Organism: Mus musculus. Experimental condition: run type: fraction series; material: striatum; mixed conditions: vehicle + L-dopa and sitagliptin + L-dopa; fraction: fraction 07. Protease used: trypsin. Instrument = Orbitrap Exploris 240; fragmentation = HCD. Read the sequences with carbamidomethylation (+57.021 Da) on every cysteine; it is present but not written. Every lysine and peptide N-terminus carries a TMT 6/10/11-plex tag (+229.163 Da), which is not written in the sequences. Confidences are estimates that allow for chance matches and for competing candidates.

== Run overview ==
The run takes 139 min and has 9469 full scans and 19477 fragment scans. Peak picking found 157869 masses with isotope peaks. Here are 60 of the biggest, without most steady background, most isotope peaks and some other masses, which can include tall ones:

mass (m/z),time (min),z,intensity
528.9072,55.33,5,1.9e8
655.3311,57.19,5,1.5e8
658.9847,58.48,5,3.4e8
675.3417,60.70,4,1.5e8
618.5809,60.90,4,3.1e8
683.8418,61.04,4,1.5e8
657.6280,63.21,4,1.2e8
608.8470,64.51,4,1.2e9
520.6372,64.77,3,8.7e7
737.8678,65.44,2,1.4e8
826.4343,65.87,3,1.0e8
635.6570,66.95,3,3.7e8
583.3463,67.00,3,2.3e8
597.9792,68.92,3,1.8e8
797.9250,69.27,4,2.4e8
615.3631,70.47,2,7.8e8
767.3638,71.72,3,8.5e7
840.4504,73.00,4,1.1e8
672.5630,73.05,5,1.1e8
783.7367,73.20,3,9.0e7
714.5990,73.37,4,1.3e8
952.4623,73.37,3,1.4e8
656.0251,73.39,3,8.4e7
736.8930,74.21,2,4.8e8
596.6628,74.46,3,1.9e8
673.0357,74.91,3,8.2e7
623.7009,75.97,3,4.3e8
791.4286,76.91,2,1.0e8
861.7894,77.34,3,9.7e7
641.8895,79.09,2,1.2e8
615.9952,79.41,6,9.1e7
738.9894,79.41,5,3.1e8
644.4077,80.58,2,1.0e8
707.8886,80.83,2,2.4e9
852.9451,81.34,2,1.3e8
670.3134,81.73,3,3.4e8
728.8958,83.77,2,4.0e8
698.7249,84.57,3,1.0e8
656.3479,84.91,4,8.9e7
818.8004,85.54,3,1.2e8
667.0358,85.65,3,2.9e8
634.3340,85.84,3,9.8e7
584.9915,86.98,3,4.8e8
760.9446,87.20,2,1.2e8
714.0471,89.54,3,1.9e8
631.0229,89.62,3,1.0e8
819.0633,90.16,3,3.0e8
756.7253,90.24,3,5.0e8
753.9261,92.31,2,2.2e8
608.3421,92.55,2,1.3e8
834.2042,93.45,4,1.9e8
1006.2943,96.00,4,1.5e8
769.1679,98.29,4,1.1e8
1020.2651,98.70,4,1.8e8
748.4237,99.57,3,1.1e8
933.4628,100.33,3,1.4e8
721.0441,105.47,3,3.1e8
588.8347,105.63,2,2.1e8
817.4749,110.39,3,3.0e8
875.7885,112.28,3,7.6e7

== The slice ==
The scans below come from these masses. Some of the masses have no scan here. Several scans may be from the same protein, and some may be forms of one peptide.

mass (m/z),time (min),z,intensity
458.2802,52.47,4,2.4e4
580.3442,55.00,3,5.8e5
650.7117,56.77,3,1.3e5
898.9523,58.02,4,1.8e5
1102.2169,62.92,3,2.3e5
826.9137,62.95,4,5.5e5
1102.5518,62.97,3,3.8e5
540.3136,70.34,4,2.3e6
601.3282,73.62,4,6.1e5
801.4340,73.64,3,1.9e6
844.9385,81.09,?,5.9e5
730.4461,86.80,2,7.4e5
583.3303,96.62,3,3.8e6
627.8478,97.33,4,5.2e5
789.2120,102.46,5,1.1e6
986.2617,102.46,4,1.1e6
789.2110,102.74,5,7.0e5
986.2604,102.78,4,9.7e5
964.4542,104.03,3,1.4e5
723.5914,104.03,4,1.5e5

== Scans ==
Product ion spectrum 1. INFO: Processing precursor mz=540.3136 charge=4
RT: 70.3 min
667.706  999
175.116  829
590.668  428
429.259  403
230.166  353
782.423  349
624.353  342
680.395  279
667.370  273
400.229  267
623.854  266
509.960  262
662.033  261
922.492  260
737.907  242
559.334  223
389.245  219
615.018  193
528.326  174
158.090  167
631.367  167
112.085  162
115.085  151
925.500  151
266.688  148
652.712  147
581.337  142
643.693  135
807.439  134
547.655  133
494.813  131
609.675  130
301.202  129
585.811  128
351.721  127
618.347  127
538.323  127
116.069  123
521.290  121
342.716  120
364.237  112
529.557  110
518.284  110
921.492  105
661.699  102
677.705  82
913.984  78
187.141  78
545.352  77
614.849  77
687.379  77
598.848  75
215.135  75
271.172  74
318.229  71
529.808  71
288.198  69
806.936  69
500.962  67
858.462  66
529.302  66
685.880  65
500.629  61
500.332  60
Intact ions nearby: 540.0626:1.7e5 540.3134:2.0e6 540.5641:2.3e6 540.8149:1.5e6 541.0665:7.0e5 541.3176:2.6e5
Peaks accounted for:
m/z 175.116: y1
m/z 288.198: y2
m/z 389.245: y3
m/z 518.284: y4
m/z 631.367: y5
m/z 494.813: y6++
m/z 559.334: y7++
m/z 623.854: y8++
m/z 680.395: y9++
m/z 737.907: y10++
m/z 301.202: b1
m/z 429.259: b2
m/z 528.326: b3
m/z 342.716: b4++
m/z 400.229: b5++
m/z 521.290: b7++
m/z 585.811: b8++
m/z 509.960: b9+++
m/z 547.655: b10+++
m/z 590.668: b11+++
m/z 624.353: b12+++
m/z 158.090: y1-NH3
m/z 271.172: y2-NH3
m/z 614.849: y8-H2O++
m/z 807.439: y11-NH3++
m/z 782.423: b5-NH3
m/z 500.332: a3
m/z 187.141: internal-TL-CO
m/z 215.135: internal-TL
m/z 112.085: R-NH3 immonium
m/z 230.166: intact tag
ID: AQVRDLEEKLETLR
How sure: firm, 99%

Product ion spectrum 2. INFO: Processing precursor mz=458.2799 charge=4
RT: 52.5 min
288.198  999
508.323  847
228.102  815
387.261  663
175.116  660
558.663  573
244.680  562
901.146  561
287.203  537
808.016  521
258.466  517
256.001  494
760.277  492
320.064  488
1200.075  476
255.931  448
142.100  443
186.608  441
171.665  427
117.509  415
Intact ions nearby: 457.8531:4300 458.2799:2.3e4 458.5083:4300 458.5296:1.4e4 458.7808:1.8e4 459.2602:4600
Peaks accounted for:
m/z 175.116: y1
m/z 288.198: y2
m/z 387.261: b3++
m/z 508.323: b5++
ID: SKVLELERELR
How sure: tentative, 55%

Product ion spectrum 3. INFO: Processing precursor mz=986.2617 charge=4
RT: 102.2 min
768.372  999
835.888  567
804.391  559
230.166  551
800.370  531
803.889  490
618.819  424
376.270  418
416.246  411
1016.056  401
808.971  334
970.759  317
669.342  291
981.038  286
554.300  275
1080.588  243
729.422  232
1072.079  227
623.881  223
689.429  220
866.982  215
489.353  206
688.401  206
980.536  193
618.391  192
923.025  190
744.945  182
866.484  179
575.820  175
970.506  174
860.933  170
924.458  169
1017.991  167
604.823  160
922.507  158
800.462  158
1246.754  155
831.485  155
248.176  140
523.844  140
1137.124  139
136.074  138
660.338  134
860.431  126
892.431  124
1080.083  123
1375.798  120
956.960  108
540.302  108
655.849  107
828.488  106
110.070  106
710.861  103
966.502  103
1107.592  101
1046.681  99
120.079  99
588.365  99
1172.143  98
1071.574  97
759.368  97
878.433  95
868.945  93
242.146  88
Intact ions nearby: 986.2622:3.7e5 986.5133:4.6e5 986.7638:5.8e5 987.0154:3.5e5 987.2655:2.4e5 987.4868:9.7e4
Peaks accounted for:
m/z 376.270: y1
m/z 489.353: y2
m/z 618.391: y3
m/z 689.429: y4
m/z 1046.681: y5
m/z 523.844: y5++
m/z 588.365: y6++
m/z 1246.754: y7
m/z 623.881: y7++
m/z 1375.798: y8
m/z 688.401: y8++
m/z 744.945: y9++
m/z 808.971: y10++
m/z 866.484: y11++
m/z 923.025: y12++
m/z 980.536: y13++
m/z 1016.056: y14++
m/z 1080.083: y15++
m/z 1172.143: y17++
m/z 831.485: b3
m/z 416.246: b3++
m/z 1107.592: b5
m/z 554.300: b5++
m/z 618.819: b6++
m/z 669.342: b7++
m/z 800.370: b9++
m/z 835.888: b10++
m/z 892.431: b11++
m/z 800.462: y10-NH3++
m/z 1071.574: y15-NH3++
m/z 660.338: b7-H2O++
m/z 242.146: internal-LQ
m/z 120.079: F immonium
m/z 230.166: intact tag
m/z 866.982: y11++ isotope
m/z 981.038: y13++ isotope
m/z 1072.079: y15-NH3++ isotope
m/z 1080.588: y15++ isotope
ID: EKDFEETM[+15.9949]DALQADIDQLEAEKAELK
How sure: firm, 99%

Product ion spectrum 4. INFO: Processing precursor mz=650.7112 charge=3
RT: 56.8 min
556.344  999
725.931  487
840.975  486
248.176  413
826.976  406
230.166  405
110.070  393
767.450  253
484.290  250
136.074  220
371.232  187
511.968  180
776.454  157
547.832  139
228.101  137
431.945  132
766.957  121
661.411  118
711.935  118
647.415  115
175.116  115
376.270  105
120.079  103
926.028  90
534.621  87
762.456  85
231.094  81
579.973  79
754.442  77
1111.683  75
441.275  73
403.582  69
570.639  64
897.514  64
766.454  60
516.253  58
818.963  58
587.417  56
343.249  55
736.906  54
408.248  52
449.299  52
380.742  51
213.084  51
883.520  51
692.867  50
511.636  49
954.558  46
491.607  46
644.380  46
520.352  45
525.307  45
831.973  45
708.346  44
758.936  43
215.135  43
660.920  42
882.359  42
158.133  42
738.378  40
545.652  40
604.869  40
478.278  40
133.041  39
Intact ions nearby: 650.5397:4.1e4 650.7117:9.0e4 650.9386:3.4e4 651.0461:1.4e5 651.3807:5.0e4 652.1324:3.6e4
Peaks accounted for: none
ID: no peptide assigned

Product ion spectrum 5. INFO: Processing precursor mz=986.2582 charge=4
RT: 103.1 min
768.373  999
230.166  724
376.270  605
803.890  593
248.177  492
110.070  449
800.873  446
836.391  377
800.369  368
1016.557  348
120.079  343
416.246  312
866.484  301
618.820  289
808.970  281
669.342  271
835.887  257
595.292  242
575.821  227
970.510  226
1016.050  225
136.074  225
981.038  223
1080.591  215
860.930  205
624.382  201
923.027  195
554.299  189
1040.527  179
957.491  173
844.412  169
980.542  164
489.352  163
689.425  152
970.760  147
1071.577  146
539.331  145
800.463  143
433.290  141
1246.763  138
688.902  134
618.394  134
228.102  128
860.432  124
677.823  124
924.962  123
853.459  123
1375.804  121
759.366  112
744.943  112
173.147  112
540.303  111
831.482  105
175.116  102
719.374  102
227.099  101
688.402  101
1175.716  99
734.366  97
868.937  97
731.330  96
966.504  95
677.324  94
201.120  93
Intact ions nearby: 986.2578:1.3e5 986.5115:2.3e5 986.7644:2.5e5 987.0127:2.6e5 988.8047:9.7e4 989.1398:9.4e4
The same precursor as scan 3. Shared peaks include that scan's y8, y8++, y9++, y10++, y11++, y12++, y13++ and y14++.
Peaks accounted for:
m/z 376.270: y1
m/z 489.352: y2
m/z 618.394: y3
m/z 689.425: y4
m/z 1175.716: y6
m/z 1246.763: y7
m/z 1375.804: y8
m/z 688.402: y8++
m/z 744.943: y9++
m/z 808.970: y10++
m/z 866.484: y11++
m/z 923.027: y12++
m/z 980.542: y13++
m/z 1016.050: y14++
m/z 831.482: b3
m/z 416.246: b3++
m/z 554.299: b5++
m/z 618.820: b6++
m/z 669.342: b7++
m/z 800.369: b9++
m/z 835.887: b10++
m/z 800.463: y10-NH3++
m/z 1071.577: y15-NH3++
m/z 120.079: F immonium
m/z 230.166: intact tag
m/z 688.902: y8++ isotope
m/z 800.873: b9++ isotope
m/z 836.391: b10++ isotope
m/z 981.038: y13++ isotope
m/z 1016.557: y14++ isotope
ID: EKDFEETM[+15.9949]DALQADIDQLEAEKAELK
How sure: firm, 99%

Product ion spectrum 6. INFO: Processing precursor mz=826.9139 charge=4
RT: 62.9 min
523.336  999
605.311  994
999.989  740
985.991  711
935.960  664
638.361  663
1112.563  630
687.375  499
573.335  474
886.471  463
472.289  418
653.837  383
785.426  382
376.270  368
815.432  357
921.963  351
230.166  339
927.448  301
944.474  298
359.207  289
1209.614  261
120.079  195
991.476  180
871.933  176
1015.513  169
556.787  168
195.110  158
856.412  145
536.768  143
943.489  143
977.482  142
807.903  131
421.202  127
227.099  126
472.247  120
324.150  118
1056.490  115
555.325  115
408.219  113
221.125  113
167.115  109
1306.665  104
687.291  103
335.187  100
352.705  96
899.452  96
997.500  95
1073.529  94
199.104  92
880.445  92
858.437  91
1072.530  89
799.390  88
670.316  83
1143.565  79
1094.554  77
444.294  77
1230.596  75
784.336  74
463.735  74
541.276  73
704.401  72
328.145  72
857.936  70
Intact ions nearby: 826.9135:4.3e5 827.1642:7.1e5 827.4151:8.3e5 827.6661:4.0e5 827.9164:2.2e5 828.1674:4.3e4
Peaks accounted for:
m/z 376.270: y1
m/z 523.336: y2
m/z 638.361: y3
m/z 785.426: y4
m/z 886.471: y5
m/z 1015.513: y6
m/z 1112.563: y7
m/z 556.787: y7++
m/z 1209.614: y8
m/z 605.311: y8++
m/z 1306.665: y9
m/z 653.837: y9++
m/z 359.207: b1
m/z 472.289: b2
m/z 573.335: b3
m/z 687.375: b4
m/z 815.432: b5
m/z 943.489: b6
m/z 1072.530: b7
m/z 1143.565: b8
m/z 1230.596: b9
m/z 807.903: b12++
m/z 871.933: b13++
m/z 935.960: b14++
m/z 999.989: b15++
m/z 997.500: y6-H2O
m/z 1094.554: y7-H2O
m/z 555.325: b3-H2O
m/z 799.390: b12-NH3++
m/z 927.448: b14-NH3++
m/z 991.476: b15-NH3++
m/z 444.294: a2
m/z 167.115: internal-PP-CO
m/z 195.110: internal-PP
m/z 199.104: internal-PE-CO
m/z 227.099: internal-PE
m/z 324.150: internal-PPE
m/z 328.145: internal-PET
m/z 421.202: internal-PPPE
m/z 541.276: internal-RQQQ
m/z 687.291: internal-PPETFD
m/z 120.079: F immonium
m/z 230.166: intact tag
m/z 1073.529: b7 isotope
ID: ELTNQQEASVERQQQPPPETFDFK
How sure: firm, 99%

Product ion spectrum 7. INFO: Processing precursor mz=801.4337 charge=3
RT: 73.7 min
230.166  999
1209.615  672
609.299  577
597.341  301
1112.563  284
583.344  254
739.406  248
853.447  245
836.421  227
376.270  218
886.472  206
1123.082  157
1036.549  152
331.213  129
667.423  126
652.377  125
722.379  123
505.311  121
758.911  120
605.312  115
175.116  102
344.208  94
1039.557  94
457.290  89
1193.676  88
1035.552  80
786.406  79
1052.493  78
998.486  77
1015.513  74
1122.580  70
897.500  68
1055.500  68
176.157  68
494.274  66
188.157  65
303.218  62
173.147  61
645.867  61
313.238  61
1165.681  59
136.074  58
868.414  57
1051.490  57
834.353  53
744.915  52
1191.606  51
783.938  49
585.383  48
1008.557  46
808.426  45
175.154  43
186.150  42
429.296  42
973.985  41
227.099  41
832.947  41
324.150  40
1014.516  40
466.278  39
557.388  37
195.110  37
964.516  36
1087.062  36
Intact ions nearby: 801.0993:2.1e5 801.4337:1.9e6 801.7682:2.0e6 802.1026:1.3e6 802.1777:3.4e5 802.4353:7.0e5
Peaks accounted for:
m/z 376.270: y1
m/z 505.311: y2
m/z 652.377: y3
m/z 739.406: y4
m/z 886.472: y5
m/z 1015.513: y6
m/z 1112.563: y7
m/z 1209.615: y8
m/z 605.312: y8++
m/z 783.938: y9++
m/z 897.500: y11++
m/z 1036.549: y13++
m/z 331.213: b1
m/z 494.274: b2
m/z 609.299: b3
m/z 722.379: b4
m/z 836.421: b5
m/z 1193.676: b6
m/z 597.341: b6++
m/z 645.867: b7++
m/z 758.911: b9++
m/z 998.486: y6-NH3
m/z 1191.606: y8-H2O
m/z 303.218: a1
m/z 466.278: a2
m/z 808.426: a5
m/z 1165.681: a6
m/z 195.110: internal-PP
m/z 227.099: internal-PE
m/z 324.150: internal-PPE
m/z 585.383: internal-LNK
m/z 136.074: Y immonium
m/z 230.166: intact tag
ID: TYDLNKPPEFSFEK
How sure: firm, 99%

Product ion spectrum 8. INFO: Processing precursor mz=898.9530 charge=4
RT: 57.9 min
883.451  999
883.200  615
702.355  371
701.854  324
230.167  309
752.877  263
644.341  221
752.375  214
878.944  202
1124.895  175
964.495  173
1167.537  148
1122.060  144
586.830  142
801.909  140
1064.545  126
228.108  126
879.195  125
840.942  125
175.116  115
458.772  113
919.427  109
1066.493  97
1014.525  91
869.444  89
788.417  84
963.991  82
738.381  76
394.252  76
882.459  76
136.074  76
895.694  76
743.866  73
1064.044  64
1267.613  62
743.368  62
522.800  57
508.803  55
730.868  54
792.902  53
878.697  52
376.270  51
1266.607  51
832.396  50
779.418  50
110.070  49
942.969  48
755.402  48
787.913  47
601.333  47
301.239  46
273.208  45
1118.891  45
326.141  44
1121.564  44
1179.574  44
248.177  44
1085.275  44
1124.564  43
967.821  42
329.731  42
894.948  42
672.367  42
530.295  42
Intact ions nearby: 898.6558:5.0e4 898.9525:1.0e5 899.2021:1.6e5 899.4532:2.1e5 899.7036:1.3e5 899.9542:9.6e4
Peaks accounted for:
m/z 175.116: y1
m/z 530.295: y5
m/z 601.333: y6
m/z 672.367: y7
m/z 832.396: y8
m/z 919.427: y9
m/z 1066.493: y10
m/z 1167.537: y11
m/z 1266.607: y12
m/z 840.942: y14++
m/z 329.731: b2++
m/z 394.252: b3++
m/z 458.772: b4++
m/z 522.800: b5++
m/z 586.830: b6++
m/z 644.341: b7++
m/z 701.854: b8++
m/z 752.375: b9++
m/z 801.909: b10++
m/z 743.368: b9-H2O++
m/z 743.866: b9-NH3++
m/z 792.902: b10-H2O++
m/z 273.208: a1
m/z 136.074: Y immonium
m/z 230.167: intact tag
m/z 702.355: b8++ isotope
m/z 752.877: b9++ isotope
m/z 1267.613: y12 isotope
ID: AKEEQQDDTVYM[+15.9949]GKVTFSCAAGLGQR
How sure: firm, 99%

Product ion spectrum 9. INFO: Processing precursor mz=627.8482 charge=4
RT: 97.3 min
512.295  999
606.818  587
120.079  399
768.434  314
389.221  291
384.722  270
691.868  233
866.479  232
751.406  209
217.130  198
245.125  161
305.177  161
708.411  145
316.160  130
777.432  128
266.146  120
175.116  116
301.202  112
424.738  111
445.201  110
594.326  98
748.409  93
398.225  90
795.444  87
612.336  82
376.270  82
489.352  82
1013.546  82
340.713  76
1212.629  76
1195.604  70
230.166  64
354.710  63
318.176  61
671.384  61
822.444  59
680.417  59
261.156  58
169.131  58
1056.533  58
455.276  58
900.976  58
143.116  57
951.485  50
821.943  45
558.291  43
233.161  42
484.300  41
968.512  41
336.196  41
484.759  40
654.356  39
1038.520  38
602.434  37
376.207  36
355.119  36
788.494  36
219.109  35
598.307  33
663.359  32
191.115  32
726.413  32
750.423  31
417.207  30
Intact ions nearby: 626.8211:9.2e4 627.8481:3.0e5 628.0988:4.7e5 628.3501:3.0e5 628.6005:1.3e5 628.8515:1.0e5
Peaks accounted for:
m/z 175.116: y1
m/z 671.384: y6
m/z 336.196: y6++
m/z 768.434: y7
m/z 384.722: y7++
m/z 968.512: y9
m/z 484.759: y9++
m/z 558.291: y10++
m/z 1212.629: y11
m/z 606.818: y11++
m/z 663.359: y12++
m/z 691.868: y13++
m/z 748.409: y14++
m/z 821.943: y15++
m/z 900.976: y17++
m/z 301.202: b1
m/z 455.276: b3
m/z 512.295: b4
m/z 708.411: b6
m/z 795.444: b7
m/z 866.479: b8
m/z 1013.546: b9
m/z 654.356: y6-NH3
m/z 750.423: y7-H2O
m/z 751.406: y7-NH3
m/z 376.207: y7-NH3++
m/z 951.485: y9-NH3
m/z 1195.604: y11-NH3
m/z 598.307: y11-NH3++
m/z 777.432: b7-H2O
m/z 484.300: a4
m/z 680.417: a6
m/z 191.115: internal-AF-CO
m/z 217.130: internal-PF-CO
m/z 219.109: internal-AF
m/z 233.161: internal-FL-CO
m/z 245.125: internal-PF
m/z 261.156: internal-FL
m/z 316.160: internal-PFA
m/z 318.176: internal-FLG
m/z 445.201: internal-PFAE
m/z 594.326: internal-PPVGSR
m/z 120.079: F immonium
m/z 230.166: intact tag
m/z 822.444: y15++ isotope
ID: APGGPVSAFLGIPFAEPPVGSRR
How sure: firm, 99%

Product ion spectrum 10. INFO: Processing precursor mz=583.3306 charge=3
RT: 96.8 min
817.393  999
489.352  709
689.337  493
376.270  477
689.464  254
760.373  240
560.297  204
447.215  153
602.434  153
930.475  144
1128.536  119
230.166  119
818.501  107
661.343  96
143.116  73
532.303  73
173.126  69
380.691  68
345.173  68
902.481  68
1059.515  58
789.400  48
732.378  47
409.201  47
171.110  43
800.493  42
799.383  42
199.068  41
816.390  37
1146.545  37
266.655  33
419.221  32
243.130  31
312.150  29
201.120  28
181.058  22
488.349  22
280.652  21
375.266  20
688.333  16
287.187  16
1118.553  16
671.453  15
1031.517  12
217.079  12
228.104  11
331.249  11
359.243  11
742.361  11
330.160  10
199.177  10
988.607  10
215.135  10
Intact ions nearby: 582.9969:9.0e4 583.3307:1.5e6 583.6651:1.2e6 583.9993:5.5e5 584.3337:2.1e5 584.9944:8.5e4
Peaks accounted for:
m/z 376.270: y1
m/z 489.352: y2
m/z 602.434: y3
m/z 689.464: y4
m/z 818.501: y5
m/z 988.607: y7
m/z 287.187: b1
m/z 447.215: b2
m/z 560.297: b3
m/z 689.337: b4
m/z 760.373: b5
m/z 817.393: b6
m/z 930.475: b7
m/z 1059.515: b8
m/z 1146.545: b9
m/z 359.243: y1-NH3
m/z 671.453: y4-H2O
m/z 800.493: y5-H2O
m/z 742.361: b5-H2O
m/z 799.383: b6-H2O
m/z 1128.536: b9-H2O
m/z 419.221: a2
m/z 532.303: a3
m/z 661.343: a4
m/z 732.378: a5
m/z 789.400: a6
m/z 902.481: a7
m/z 1031.517: a8
m/z 1118.553: a9
m/z 143.116: internal-GL-CO
m/z 171.110: internal-GL
m/z 173.126: internal-SL-CO
m/z 199.068: internal-ES-H2O
m/z 201.120: internal-SL
m/z 215.135: internal-LE-CO
m/z 217.079: internal-ES
m/z 243.130: internal-LE
m/z 312.150: internal-LES-H2O
m/z 330.160: internal-LES
m/z 230.166: intact tag
ID: GCLEAGLESLLK
How sure: firm, 99%

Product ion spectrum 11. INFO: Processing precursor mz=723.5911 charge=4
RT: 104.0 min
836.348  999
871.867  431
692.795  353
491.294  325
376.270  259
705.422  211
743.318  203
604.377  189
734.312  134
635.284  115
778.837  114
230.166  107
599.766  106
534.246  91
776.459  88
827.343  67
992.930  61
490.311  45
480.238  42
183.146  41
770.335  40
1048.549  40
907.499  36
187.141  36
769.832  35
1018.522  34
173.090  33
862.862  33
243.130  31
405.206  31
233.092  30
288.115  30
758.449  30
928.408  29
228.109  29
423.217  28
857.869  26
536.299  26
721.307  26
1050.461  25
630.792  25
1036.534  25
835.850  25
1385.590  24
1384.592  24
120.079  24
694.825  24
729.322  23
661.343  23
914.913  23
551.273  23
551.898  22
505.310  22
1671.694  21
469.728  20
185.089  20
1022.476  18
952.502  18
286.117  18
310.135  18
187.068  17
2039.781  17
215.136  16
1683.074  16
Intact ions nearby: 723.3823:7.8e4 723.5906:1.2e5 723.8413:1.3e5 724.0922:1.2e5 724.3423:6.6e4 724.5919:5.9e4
Peaks accounted for:
m/z 376.270: y1
m/z 491.294: y2
m/z 604.377: y3
m/z 705.422: y4
m/z 776.459: y5
m/z 907.499: y6
m/z 1036.534: y7
m/z 405.206: b4++
m/z 469.728: b5++
m/z 534.246: b6++
m/z 599.766: b7++
m/z 635.284: b8++
m/z 1384.592: b9
m/z 692.795: b9++
m/z 743.318: b10++
m/z 778.837: b11++
m/z 1671.694: b12
m/z 836.348: b12++
m/z 871.867: b13++
m/z 928.408: b14++
m/z 992.930: b15++
m/z 758.449: y5-H2O
m/z 1018.522: y7-H2O
m/z 661.343: b3-NH3
m/z 1050.461: b6-NH3
m/z 734.312: b10-H2O++
m/z 769.832: b11-H2O++
m/z 827.343: b12-H2O++
m/z 862.862: b13-H2O++
m/z 173.090: internal-TA
m/z 187.068: internal-AD
m/z 187.141: internal-TL-CO
m/z 215.136: internal-TL
m/z 243.130: internal-IE
m/z 288.115: internal-ADT
m/z 230.166: intact tag
m/z 770.335: b11-H2O++ isotope
m/z 1385.590: b9 isotope
ID: ERYMEEMADTADAIEMATLDK
How sure: firm, 99%

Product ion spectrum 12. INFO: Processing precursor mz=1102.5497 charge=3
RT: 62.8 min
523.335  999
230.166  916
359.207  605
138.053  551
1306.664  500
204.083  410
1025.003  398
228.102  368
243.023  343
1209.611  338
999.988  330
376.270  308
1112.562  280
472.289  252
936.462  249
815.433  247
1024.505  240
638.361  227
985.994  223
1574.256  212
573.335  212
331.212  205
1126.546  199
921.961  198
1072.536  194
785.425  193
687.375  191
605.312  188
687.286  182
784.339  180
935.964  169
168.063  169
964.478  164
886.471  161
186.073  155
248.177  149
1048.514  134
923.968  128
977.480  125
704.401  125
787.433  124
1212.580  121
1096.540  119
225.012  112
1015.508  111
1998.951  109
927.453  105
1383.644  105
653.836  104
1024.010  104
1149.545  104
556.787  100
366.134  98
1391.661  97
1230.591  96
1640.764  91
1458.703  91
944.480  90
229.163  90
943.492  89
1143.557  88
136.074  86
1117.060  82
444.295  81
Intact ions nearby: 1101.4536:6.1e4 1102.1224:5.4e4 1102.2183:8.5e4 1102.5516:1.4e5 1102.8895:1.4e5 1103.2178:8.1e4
Peaks accounted for:
m/z 376.270: y1
m/z 523.335: y2
m/z 638.361: y3
m/z 785.425: y4
m/z 886.471: y5
m/z 1015.508: y6
m/z 1112.562: y7
m/z 556.787: y7++
m/z 1209.611: y8
m/z 605.312: y8++
m/z 1306.664: y9
m/z 653.836: y9++
m/z 923.968: y13++
m/z 1117.060: y17++
m/z 359.207: b1
m/z 472.289: b2
m/z 573.335: b3
m/z 687.375: b4
m/z 815.433: b5
m/z 943.492: b6
m/z 1072.536: b7
m/z 1143.557: b8
m/z 1230.591: b9
m/z 1458.703: b11
m/z 935.964: b14++
m/z 999.988: b15++
m/z 1048.514: b16++
m/z 1391.661: b22++
m/z 1126.546: b8-NH3
m/z 1212.580: b9-H2O
m/z 927.453: b14-NH3++
m/z 331.212: a1
m/z 444.295: a2
m/z 787.433: a5
m/z 1096.540: prec-NH3+++
m/z 687.286: internal-PPETFD
m/z 230.166: intact tag
m/z 936.462: b14++ isotope
ID: ELTNQQEASVERQQQPPPETFDFK with an M+1 precursor
How sure: firm, 99%

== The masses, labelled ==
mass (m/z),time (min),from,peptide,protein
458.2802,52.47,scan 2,SKVLELERELR (uncertain),"Prkg2, if the peptide is right"
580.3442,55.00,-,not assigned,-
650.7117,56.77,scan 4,not assigned,-
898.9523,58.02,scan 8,AKEEQQDDTVYM[+15.9949]GKVTFSCAAGLGQR,Dctn1
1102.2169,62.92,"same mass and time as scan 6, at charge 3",ELTNQQEASVERQQQPPPETFDFK,Dctn1
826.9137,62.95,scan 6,ELTNQQEASVERQQQPPPETFDFK,Dctn1
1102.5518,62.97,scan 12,ELTNQQEASVERQQQPPPETFDFK with an M+1 precursor,Dctn1
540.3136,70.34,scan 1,AQVRDLEEKLETLR,Dctn1
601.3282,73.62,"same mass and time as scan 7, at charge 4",TYDLNKPPEFSFEK,Prkg2
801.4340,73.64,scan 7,TYDLNKPPEFSFEK,Prkg2
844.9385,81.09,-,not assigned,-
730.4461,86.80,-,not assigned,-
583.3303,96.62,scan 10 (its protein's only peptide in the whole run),GCLEAGLESLLK,Fbxo41 (rests on one peptide)
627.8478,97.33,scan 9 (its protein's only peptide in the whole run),APGGPVSAFLGIPFAEPPVGSRR,Ache (rests on one peptide)
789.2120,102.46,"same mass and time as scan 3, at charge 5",EKDFEETM[+15.9949]DALQADIDQLEAEKAELK,Dctn1
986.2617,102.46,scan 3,EKDFEETM[+15.9949]DALQADIDQLEAEKAELK,Dctn1
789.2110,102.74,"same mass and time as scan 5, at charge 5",EKDFEETM[+15.9949]DALQADIDQLEAEKAELK,Dctn1
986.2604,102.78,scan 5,EKDFEETM[+15.9949]DALQADIDQLEAEKAELK,Dctn1
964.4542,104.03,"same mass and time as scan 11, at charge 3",ERYMEEMADTADAIEMATLDK,Dctn1
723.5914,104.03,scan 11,ERYMEEMADTADAIEMATLDK,Dctn1

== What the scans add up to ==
- Scans 1, 3, 5, 6, 8, 11 and 12: 5 peptides of Dynactin subunit 1 (Dctn1, O08788). These scans cover residues 222-235, 291-311, 533-556, 1009-1034 and 1237-1262 of its 1281 residues.